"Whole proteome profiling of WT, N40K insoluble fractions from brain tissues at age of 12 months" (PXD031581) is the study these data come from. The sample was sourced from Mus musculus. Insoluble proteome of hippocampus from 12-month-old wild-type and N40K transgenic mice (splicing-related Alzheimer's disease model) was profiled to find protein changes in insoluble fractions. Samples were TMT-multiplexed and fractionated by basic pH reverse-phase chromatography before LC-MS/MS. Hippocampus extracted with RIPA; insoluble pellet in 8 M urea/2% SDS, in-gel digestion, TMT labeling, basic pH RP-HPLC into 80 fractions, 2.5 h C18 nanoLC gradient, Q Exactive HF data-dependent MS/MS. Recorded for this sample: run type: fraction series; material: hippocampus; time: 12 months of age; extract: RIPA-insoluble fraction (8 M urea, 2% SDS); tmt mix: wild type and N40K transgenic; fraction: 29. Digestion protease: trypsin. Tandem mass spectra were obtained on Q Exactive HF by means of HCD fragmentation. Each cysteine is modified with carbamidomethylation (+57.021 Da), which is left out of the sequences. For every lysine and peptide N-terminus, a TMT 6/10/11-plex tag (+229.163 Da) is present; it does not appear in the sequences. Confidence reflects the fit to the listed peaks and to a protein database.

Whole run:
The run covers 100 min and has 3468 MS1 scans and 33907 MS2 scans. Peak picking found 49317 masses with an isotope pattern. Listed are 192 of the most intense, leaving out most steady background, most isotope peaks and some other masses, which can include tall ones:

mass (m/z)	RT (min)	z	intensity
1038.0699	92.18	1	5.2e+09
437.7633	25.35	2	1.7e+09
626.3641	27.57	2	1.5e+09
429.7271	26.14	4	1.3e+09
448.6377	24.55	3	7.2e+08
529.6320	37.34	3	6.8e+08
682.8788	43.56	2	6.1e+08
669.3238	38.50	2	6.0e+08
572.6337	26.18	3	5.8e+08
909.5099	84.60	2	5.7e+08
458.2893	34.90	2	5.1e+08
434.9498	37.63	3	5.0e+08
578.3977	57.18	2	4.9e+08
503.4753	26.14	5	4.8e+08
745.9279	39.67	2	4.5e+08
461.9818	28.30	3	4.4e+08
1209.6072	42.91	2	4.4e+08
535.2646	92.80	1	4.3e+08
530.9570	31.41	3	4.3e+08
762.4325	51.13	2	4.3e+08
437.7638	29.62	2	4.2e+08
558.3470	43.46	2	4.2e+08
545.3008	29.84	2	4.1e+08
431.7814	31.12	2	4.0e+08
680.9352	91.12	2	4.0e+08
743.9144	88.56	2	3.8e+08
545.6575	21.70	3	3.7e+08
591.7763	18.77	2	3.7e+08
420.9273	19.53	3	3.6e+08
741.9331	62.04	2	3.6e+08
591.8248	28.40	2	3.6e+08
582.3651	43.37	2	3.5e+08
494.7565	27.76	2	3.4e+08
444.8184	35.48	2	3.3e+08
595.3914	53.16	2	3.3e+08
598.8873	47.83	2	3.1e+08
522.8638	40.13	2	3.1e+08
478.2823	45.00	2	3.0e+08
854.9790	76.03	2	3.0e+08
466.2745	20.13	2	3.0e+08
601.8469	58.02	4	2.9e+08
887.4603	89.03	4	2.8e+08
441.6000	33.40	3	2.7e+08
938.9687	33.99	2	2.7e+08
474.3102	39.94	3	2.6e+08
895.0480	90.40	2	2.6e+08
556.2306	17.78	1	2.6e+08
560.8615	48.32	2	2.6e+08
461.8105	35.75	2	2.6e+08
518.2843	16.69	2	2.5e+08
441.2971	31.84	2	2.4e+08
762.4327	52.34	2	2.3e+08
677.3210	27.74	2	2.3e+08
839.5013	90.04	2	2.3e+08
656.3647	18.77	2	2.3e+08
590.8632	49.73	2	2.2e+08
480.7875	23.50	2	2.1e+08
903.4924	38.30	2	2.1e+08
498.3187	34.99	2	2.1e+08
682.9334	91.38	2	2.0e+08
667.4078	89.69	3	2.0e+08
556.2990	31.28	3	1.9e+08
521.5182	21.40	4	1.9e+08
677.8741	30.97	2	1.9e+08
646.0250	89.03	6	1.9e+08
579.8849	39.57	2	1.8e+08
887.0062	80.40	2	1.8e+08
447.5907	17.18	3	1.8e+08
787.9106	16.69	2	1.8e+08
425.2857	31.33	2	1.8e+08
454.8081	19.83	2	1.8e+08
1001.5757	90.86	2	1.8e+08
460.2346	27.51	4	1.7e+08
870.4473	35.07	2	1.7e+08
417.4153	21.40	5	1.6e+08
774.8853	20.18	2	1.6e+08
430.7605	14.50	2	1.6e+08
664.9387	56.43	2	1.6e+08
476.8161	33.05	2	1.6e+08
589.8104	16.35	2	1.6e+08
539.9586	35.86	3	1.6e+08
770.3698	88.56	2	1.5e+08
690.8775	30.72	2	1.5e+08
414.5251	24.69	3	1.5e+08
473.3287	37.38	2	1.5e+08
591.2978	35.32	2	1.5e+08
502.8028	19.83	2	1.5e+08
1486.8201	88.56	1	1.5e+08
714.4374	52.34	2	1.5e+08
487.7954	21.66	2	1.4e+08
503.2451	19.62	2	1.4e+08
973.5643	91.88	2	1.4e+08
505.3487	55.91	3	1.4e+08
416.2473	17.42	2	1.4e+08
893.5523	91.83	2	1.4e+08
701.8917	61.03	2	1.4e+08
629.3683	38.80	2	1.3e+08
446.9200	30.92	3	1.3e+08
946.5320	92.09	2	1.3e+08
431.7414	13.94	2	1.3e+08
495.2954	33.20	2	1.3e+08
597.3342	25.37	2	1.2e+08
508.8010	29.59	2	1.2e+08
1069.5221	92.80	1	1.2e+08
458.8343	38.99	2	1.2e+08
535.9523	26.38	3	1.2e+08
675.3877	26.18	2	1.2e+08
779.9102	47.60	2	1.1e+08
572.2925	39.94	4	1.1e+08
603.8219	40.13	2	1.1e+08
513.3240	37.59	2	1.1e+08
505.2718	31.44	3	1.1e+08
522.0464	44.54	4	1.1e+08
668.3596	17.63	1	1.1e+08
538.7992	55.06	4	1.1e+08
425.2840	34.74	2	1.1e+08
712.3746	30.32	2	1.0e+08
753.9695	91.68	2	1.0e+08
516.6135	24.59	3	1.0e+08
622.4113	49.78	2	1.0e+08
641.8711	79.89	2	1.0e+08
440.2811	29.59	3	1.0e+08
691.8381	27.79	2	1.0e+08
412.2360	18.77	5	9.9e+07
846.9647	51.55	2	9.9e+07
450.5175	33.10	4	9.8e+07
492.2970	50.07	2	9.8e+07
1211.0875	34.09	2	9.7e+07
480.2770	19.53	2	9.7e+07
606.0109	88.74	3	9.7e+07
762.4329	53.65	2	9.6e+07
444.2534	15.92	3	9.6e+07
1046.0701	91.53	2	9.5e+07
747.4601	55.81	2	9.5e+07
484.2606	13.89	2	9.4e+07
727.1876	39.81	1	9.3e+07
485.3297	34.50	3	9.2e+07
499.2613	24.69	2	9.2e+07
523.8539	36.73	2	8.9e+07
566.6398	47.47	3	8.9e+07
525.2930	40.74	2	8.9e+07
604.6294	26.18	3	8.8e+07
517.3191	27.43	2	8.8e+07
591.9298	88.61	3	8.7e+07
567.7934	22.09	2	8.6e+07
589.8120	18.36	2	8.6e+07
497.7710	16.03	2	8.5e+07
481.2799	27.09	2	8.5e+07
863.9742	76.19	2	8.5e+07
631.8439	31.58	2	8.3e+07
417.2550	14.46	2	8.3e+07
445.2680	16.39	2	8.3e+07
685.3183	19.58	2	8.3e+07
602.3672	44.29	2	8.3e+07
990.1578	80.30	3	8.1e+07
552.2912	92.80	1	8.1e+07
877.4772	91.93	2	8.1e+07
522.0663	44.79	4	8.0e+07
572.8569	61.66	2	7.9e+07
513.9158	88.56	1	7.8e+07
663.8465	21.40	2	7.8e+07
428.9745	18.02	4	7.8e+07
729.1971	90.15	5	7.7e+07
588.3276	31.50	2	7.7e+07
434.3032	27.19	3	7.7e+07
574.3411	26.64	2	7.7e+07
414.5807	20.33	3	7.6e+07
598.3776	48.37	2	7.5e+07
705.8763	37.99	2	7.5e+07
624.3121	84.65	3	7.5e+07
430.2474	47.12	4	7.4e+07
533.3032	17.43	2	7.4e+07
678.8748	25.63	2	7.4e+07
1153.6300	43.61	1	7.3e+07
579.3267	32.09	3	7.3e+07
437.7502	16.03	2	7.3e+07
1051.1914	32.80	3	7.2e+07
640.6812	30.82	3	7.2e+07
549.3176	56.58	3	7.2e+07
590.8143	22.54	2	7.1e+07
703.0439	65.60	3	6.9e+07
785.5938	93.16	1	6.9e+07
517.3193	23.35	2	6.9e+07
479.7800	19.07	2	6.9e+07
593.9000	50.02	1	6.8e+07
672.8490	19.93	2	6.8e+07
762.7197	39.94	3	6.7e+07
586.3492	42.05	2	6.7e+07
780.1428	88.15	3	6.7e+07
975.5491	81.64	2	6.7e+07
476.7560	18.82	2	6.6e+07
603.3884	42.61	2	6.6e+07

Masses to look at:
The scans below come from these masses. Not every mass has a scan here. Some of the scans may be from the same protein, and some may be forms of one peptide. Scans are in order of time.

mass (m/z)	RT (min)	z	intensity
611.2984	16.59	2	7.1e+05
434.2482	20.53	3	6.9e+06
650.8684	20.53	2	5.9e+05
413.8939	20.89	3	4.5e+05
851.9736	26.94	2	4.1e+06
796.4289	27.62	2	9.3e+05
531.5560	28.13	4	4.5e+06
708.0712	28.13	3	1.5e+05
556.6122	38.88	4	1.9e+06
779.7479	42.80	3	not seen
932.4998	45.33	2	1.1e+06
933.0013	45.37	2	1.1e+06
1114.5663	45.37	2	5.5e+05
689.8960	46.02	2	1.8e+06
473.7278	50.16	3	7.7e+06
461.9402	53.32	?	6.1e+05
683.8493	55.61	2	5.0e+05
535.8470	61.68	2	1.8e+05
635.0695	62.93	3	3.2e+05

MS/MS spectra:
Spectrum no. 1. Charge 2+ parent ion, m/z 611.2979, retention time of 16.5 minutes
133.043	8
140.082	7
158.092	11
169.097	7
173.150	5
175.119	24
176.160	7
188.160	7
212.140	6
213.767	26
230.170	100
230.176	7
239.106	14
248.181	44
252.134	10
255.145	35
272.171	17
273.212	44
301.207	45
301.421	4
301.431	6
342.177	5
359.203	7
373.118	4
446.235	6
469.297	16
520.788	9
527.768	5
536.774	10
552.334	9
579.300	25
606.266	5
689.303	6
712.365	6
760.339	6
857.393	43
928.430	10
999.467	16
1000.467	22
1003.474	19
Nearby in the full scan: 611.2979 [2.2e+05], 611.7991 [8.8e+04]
Top candidate: APAM[Oxidation]CSSPR
Probability: 99%
Labelled peaks: {"Imm-C(cam)": 133.043, "y1-17": 158.092, "y1": 175.119, "intact tag": 230.170, "y2-17": 255.145, "y2": 272.171, "a1": 273.212, "b1": 301.207, "y3-17": 342.177, "y3": 359.203, "y4": 446.235, "b3": 469.297, "b4-64": 552.334, "p-64^2+": 579.300, "y5": 606.266, "y6-64": 689.303, "b5-64": 712.365, "y7-64": 760.339, "y8-64": 857.393}

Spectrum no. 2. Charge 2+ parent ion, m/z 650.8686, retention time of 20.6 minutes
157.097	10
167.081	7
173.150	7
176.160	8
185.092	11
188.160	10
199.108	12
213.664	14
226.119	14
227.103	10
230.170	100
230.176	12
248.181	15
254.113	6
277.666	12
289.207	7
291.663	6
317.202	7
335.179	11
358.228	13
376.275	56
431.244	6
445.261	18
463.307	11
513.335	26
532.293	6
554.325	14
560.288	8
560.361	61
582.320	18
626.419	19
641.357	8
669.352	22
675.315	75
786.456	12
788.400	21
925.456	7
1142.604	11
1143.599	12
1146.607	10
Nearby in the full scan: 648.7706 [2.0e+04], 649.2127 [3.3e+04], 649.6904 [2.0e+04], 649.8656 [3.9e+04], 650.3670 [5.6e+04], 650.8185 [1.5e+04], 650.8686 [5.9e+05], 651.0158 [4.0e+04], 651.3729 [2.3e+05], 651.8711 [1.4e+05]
Top candidate: SNEDLHK
Probability: 99%
Labelled peaks: {"intact tag": 230.170, "a1": 289.207, "b1": 317.202, "y1": 376.275, "b2": 431.244, "y2": 513.335, "a3": 532.293, "b3": 560.288, "y3": 626.419, "b4": 675.315, "b5": 788.400, "b6": 925.456}
Likely interfering peptide: QSHSPQPSSPEPSK (3+, m/z 651.02): b2 445.261, y2 463.307, y3 560.361, b3 582.320, b4 669.352, y5 786.456

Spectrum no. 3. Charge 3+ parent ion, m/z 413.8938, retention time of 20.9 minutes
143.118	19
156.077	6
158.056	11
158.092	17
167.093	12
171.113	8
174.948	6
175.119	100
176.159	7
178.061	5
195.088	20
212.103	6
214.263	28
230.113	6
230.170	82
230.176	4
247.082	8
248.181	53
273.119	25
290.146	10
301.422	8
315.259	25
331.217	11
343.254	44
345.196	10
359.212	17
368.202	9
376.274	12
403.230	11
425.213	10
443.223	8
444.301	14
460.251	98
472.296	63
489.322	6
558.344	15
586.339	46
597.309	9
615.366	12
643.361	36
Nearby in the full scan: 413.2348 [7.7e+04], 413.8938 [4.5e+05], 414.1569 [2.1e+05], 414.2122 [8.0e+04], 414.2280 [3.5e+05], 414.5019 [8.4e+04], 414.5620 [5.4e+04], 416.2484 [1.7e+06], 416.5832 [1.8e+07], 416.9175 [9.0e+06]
Top candidate: LENGHGLDR
Probability: 99%
Labelled peaks: {"internal-GL-28": 143.118, "y1-17": 158.092, "internal-GH-28": 167.093, "internal-GL": 171.113, "y1": 175.119, "internal-GH": 195.088, "intact tag": 230.170, "y2-17": 273.119, "y2": 290.146, "a1": 315.259, "b1": 343.254, "y3": 403.230, "y4-17": 443.223, "a2": 444.301, "y4": 460.251, "b2": 472.296, "a3": 558.344, "b3": 586.339, "y5": 597.309, "a4": 615.366, "b4": 643.361}

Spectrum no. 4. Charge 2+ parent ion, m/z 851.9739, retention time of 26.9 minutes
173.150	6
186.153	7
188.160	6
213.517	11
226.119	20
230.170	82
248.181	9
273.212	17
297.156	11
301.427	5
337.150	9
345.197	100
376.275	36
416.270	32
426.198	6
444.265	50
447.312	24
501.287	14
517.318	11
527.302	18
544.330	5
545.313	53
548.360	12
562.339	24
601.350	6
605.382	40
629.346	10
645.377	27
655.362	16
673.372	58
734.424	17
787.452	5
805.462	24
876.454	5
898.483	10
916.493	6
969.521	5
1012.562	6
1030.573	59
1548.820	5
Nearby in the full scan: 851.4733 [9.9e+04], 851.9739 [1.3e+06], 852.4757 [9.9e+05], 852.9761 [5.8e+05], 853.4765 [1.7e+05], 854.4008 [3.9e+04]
Top candidate: DVTQPQAEGTAK
Probability: 99%
Labelled peaks: {"internal-QP": 226.119, "intact tag": 230.170, "internal-PQA": 297.156, "b1": 345.197, "y1": 376.275, "a2": 416.270, "internal-PQAE": 426.198, "b2": 444.265, "y2": 447.312, "a3": 517.318, "b3-18": 527.302, "b3": 545.313, "y3": 548.360, "y4": 605.382, "a4": 645.377, "b4-18": 655.362, "b4": 673.372, "y5": 734.424, "y6-18": 787.452, "y6": 805.462, "b6": 898.483, "y7-17": 916.493, "b7": 969.521, "y8-18": 1012.562, "y8": 1030.573}

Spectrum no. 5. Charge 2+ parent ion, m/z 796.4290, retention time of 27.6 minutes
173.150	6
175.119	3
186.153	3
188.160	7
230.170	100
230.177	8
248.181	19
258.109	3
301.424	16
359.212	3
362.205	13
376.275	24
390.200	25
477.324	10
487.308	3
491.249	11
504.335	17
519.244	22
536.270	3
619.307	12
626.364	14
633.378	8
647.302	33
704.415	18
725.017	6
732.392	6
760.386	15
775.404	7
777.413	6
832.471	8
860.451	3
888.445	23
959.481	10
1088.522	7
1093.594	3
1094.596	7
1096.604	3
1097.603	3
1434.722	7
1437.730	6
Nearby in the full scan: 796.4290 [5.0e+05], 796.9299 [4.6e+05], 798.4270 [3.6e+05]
Top candidate: CEQLQAEQK
Probability: 99%
Labelled peaks: {"intact tag": 230.170, "internal-EQ": 258.109, "a1": 362.205, "y1": 376.275, "b1": 390.200, "y2-17": 487.308, "a2": 491.249, "y2": 504.335, "b2": 519.244, "a3": 619.307, "y3": 633.378, "b3": 647.302, "y4": 704.415, "a4": 732.392, "b4": 760.386, "y5": 832.471, "a5": 860.451, "b5": 888.445, "b6": 959.481, "b7": 1088.522}

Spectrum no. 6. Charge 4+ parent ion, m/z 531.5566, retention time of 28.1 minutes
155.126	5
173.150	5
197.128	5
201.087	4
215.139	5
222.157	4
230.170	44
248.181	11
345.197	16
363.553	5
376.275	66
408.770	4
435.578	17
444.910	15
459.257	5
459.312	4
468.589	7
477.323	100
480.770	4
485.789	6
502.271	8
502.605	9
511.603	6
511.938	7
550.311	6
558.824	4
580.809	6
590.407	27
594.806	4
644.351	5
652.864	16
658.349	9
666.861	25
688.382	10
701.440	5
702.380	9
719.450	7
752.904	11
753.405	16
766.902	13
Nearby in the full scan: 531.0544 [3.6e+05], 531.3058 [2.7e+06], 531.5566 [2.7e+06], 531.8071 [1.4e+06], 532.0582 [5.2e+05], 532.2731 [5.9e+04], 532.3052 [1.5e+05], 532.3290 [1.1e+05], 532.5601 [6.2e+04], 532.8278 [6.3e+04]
Top candidate: DKREESEAELTK picked at isotope +1
Probability: 99%
Labelled peaks: {"internal-LT-18": 197.128, "internal-EA": 201.087, "internal-LT": 215.139, "intact tag": 230.170, "b1": 345.197, "y1": 376.275, "b7^3+": 444.910, "y2-18": 459.312, "b8^3+": 468.589, "y2": 477.323, "b4-17^2+": 485.789, "b9^3+": 511.603, "b9^3+ isotope": 511.938, "b5-17^2+": 550.311, "b5^2+": 558.824, "y3": 590.407, "b7-17^2+": 658.349, "b7^2+": 666.861, "y4-18": 701.440, "b8^2+": 702.380, "y4": 719.450, "b9^2+": 766.902}

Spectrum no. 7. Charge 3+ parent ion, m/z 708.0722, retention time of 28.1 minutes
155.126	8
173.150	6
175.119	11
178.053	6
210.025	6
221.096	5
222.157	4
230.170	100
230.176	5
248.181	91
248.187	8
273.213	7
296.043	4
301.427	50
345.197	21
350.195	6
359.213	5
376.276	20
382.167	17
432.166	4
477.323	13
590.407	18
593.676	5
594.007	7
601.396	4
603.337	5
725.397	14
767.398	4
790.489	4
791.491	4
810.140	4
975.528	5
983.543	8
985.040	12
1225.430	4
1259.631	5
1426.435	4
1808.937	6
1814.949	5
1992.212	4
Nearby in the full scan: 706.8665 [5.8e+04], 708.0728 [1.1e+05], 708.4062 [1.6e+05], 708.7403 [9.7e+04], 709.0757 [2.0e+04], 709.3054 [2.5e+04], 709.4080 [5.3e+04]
Top candidate: DKREESEAELTK
Probability: 90%
Labelled peaks: {"intact tag": 230.170, "b1": 345.197, "y1": 376.276, "y2": 477.323, "y3": 590.407, "y5": 790.489}

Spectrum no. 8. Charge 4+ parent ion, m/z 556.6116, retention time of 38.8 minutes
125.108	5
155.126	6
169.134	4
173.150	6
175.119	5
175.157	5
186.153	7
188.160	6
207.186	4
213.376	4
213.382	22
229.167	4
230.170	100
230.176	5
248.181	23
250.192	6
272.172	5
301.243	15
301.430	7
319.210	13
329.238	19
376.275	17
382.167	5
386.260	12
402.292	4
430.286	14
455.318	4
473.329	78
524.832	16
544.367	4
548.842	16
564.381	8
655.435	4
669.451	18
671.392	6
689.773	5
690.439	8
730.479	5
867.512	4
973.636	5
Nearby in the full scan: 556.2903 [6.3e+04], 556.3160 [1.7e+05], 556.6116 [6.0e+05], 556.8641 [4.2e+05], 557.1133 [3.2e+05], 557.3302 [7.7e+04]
Top candidate: VTPKPDTKPVPK
Probability: 99%
Labelled peaks: {"intact tag": 230.170, "a1": 301.243, "b1": 329.238, "y1": 376.275, "a2": 402.292, "b2": 430.286, "y2-18": 455.318, "y2": 473.329, "b6^2+": 548.842, "y6^2+": 564.381, "internal-TKPV": 655.435, "y4": 669.451, "internal-KPDT": 671.392, "internal-PDTKPV": 867.512}

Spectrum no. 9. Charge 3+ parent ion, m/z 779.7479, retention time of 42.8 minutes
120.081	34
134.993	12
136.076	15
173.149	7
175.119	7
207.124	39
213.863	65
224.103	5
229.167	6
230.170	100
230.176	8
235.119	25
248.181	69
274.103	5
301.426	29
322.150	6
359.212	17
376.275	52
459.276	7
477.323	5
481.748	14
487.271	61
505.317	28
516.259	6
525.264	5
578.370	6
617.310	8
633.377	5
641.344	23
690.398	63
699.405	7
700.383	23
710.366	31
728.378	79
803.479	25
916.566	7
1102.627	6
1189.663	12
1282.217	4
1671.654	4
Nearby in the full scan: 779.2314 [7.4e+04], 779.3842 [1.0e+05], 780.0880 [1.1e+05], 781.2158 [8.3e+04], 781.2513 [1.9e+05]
Top candidate: EQPGSPHSVSGEILGQEK
Probability: 90%
Labelled peaks: {"internal-PH-28": 207.124, "intact tag": 230.170, "internal-PH": 235.119, "internal-SGE": 274.103, "internal-SPH": 322.150, "b1": 359.212, "y1": 376.275, "a2": 459.276, "b7^2+": 481.748, "b2": 487.271, "y2": 505.317, "b8-18^2+": 516.259, "b8^2+": 525.264, "y3": 633.377, "b4": 641.344, "y4": 690.398, "a5": 700.383, "b5-18": 710.366, "b5": 728.378, "y5": 803.479, "y6": 916.566, "y8": 1102.627, "y9": 1189.663}

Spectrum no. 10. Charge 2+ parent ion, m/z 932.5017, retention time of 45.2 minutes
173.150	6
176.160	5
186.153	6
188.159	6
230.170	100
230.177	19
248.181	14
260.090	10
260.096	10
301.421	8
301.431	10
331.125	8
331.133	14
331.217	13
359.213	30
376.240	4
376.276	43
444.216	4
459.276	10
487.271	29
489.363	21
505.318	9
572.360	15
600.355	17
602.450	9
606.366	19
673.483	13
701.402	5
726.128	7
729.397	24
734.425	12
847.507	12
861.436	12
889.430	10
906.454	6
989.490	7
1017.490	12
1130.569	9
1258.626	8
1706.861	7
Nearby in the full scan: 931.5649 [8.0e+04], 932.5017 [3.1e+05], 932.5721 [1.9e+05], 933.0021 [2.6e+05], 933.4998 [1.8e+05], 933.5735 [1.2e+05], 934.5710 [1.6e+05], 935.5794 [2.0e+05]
Top candidate: EQLECQLQTEK
Probability: 99%
Labelled peaks: {"intact tag": 230.170, "a1": 331.217, "b1": 359.213, "y1": 376.276, "a2": 459.276, "b2": 487.271, "y2": 505.318, "a3": 572.360, "b3": 600.355, "y3": 606.366, "a4": 701.402, "b4": 729.397, "y4": 734.425, "y5": 847.507, "a5": 861.436, "b5": 889.430, "a6": 989.490, "b6": 1017.490, "b7": 1130.569, "b8": 1258.626}

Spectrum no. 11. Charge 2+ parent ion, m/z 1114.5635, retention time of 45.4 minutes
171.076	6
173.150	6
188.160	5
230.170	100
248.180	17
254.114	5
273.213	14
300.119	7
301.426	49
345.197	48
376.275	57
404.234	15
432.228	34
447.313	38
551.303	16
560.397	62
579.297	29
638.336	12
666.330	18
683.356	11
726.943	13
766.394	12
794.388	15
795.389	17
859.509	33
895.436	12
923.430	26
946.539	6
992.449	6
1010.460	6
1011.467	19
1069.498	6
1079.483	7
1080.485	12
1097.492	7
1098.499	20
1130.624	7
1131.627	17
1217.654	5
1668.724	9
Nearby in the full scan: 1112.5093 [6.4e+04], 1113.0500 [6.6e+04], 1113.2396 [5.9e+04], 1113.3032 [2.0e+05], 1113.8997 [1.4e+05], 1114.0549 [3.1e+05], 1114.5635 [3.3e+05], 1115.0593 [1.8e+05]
Top candidate: DSFSQESSPSSPSDLAK picked at isotope +1
Probability: 99%
Labelled peaks: {"intact tag": 230.170, "internal-PSD": 300.119, "b1": 345.197, "y1": 376.275, "a2": 404.234, "b2": 432.228, "y2": 447.313, "a3": 551.303, "y3": 560.397, "b3": 579.297, "a4": 638.336, "b4": 666.330, "a5": 766.394, "b5": 794.388, "b5 isotope": 795.389, "y6": 859.509, "a6": 895.436, "b6": 923.430, "y7": 946.539, "b7-18": 992.449, "b7": 1010.460, "b7 isotope": 1011.467, "a8": 1069.498, "b8-18": 1079.483, "b8-18 isotope": 1080.485, "b8": 1097.492, "b8 isotope": 1098.499, "y9": 1130.624, "y9 isotope": 1131.627, "y10": 1217.654}

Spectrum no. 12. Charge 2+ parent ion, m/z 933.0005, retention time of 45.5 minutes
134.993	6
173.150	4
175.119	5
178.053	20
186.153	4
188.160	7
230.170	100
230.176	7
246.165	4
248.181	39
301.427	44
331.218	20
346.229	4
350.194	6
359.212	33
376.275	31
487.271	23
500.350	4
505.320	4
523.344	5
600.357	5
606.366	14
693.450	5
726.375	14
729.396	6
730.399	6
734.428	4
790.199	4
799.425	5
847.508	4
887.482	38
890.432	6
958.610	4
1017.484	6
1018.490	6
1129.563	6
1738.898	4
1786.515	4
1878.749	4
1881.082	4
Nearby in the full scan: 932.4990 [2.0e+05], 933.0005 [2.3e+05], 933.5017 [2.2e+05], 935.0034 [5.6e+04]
Top candidate: EQLECQLQTEK picked at isotope +1
Probability: 99%
Labelled peaks: {"intact tag": 230.170, "a1": 331.218, "b1": 359.212, "y1": 376.275, "b2": 487.271, "y2": 505.320, "b3": 600.357, "y3": 606.366, "b4": 729.396, "b4 isotope": 730.399, "y4": 734.428, "y5": 847.508, "b6": 1017.484, "b6 isotope": 1018.490}

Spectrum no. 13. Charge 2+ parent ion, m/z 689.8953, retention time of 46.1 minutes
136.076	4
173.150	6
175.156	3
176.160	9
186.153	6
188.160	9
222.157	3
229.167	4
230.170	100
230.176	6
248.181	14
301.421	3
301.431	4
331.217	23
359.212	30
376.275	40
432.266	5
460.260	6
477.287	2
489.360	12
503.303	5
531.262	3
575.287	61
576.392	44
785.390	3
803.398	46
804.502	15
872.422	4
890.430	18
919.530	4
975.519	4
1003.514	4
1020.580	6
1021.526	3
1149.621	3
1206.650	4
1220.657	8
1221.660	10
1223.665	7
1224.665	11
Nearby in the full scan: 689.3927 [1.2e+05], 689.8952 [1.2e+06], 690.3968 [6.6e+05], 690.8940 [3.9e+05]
Top candidate: ETDLDSLK
Probability: 99%
Labelled peaks: {"intact tag": 230.170, "a1": 331.217, "b1": 359.212, "y1": 376.275, "a2": 432.266, "b2": 460.260, "y2": 489.360, "b3": 575.287, "y3": 576.392, "b5-18": 785.390, "b5": 803.398, "y5": 804.502, "b6-18": 872.422, "b6": 890.430, "y6": 919.530, "a7": 975.519, "b7": 1003.514, "y7": 1020.580}

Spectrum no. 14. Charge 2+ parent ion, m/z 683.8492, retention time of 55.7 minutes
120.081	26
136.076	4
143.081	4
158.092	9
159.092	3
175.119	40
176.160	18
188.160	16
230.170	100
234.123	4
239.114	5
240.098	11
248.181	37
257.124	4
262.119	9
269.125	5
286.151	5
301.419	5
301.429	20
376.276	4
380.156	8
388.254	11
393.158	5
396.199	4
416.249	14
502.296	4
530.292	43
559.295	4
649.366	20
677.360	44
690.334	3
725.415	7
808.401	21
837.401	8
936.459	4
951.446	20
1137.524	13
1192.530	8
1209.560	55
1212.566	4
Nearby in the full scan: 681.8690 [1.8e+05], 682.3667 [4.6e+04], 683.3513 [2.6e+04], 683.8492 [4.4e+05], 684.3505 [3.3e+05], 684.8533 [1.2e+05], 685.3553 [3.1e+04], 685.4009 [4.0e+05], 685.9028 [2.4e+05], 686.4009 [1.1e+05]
Top candidate: WNFMQQQR
Probability: 99%
Labelled peaks: {"Imm-F": 120.081, "y1-17": 158.092, "Imm-W": 159.092, "y1": 175.119, "intact tag": 230.170, "internal-NF-28": 234.123, "internal-QQ": 257.124, "internal-NF": 262.119, "y2-17": 286.151, "a1": 388.254, "internal-NFM": 393.158, "b1": 416.249, "a2": 502.296, "b2": 530.292, "y4": 559.295, "a3": 649.366, "b3": 677.360, "y5": 690.334, "b4": 808.401, "y6": 837.401, "b5": 936.459, "y7": 951.446}

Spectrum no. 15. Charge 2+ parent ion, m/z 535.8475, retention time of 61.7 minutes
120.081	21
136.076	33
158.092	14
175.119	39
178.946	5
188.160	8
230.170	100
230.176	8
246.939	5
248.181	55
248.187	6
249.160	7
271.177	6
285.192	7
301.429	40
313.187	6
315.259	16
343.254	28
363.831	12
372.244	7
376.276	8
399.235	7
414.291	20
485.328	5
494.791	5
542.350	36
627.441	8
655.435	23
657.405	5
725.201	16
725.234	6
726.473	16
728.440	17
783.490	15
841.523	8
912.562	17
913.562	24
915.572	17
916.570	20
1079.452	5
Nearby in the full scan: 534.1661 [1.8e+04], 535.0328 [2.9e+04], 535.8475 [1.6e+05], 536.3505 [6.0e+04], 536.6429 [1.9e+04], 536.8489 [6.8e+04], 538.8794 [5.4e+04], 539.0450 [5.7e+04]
Top candidate: LAAGLAGLR
Probability: 99%
Labelled peaks: {"y1-17": 158.092, "y1": 175.119, "intact tag": 230.170, "y2-17": 271.177, "internal-AAGL": 313.187, "a1": 315.259, "b1": 343.254, "y4-17": 399.235, "b2": 414.291, "b3": 485.328, "b4": 542.350, "a5": 627.441, "b5": 655.435, "y7": 657.405, "b6": 726.473, "y8": 728.440, "b7": 783.490}

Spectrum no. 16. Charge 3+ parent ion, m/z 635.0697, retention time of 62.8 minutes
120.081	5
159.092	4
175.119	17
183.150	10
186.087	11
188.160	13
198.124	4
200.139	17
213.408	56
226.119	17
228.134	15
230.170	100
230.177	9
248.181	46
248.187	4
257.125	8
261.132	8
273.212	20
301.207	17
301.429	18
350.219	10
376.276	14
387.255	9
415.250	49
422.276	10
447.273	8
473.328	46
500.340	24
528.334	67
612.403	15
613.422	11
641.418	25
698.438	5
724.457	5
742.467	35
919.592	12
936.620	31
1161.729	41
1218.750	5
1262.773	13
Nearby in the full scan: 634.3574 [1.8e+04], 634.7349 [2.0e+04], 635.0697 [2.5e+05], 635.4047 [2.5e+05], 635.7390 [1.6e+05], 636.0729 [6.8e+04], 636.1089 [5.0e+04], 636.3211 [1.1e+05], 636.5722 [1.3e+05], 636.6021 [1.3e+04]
Top candidate: ANLITPQPPIRPK
Probability: 99%
Labelled peaks: {"internal-PQ-28": 198.124, "internal-NL-28": 200.139, "internal-PQ": 226.119, "internal-NL": 228.134, "intact tag": 230.170, "a1": 273.212, "b1": 301.207, "y1": 376.276, "a2": 387.255, "b2": 415.250, "y2": 473.328, "a3": 500.340, "b3": 528.334, "y3-17": 612.403, "a4": 613.422, "b4": 641.418, "b5-18": 724.457, "b5": 742.467, "y6-17": 919.592, "y6": 936.620, "y8": 1161.729, "y9": 1262.773}

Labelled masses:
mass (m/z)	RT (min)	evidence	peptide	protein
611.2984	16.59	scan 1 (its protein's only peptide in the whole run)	APAM[Oxidation]CSSPR	Plppr2 (or a close relative) (rests on one peptide)
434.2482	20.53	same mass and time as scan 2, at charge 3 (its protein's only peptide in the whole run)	SNEDLHK	Mrpl47 (rests on one peptide)
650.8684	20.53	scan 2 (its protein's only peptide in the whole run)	SNEDLHK	Mrpl47 (rests on one peptide)
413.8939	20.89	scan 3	LENGHGLDR	Pclo
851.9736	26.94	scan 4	DVTQPQAEGTAK	Pclo
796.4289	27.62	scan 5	CEQLQAEQK	Tax1bp1
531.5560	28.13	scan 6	DKREESEAELTK picked at isotope +1	Pclo
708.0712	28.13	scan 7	DKREESEAELTK	Pclo
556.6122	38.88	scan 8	VTPKPDTKPVPK	Pclo
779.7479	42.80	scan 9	EQPGSPHSVSGEILGQEK	Pclo
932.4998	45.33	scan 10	EQLECQLQTEK	Tax1bp1
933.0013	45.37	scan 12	EQLECQLQTEK picked at isotope +1	Tax1bp1
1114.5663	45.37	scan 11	DSFSQESSPSSPSDLAK picked at isotope +1	Pclo
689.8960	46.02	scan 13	ETDLDSLK	Tax1bp1
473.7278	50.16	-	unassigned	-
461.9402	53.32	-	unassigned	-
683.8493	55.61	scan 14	WNFMQQQR	-
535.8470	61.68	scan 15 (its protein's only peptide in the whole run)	LAAGLAGLR	Garem2 (rests on one peptide)
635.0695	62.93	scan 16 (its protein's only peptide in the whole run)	ANLITPQPPIRPK	Inpp5e (rests on one peptide)

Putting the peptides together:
- Scans 3, 4, 6, 7, 8, 9 and 11: 6 peptides of Protein piccolo (Pclo, Q9QYX7). These scans cover residues 800-811, 1253-1264, 1331-1347, 2255-2266, 2284-2301 and 4381-4389 of its 5068 residues.
- Scans 5, 10, 12 and 13: 3 peptides of Tax1-binding protein 1 homolog (Tax1bp1, Q3UKC1). These scans cover residues 196-204, 249-256 and 267-277 of its 814 residues.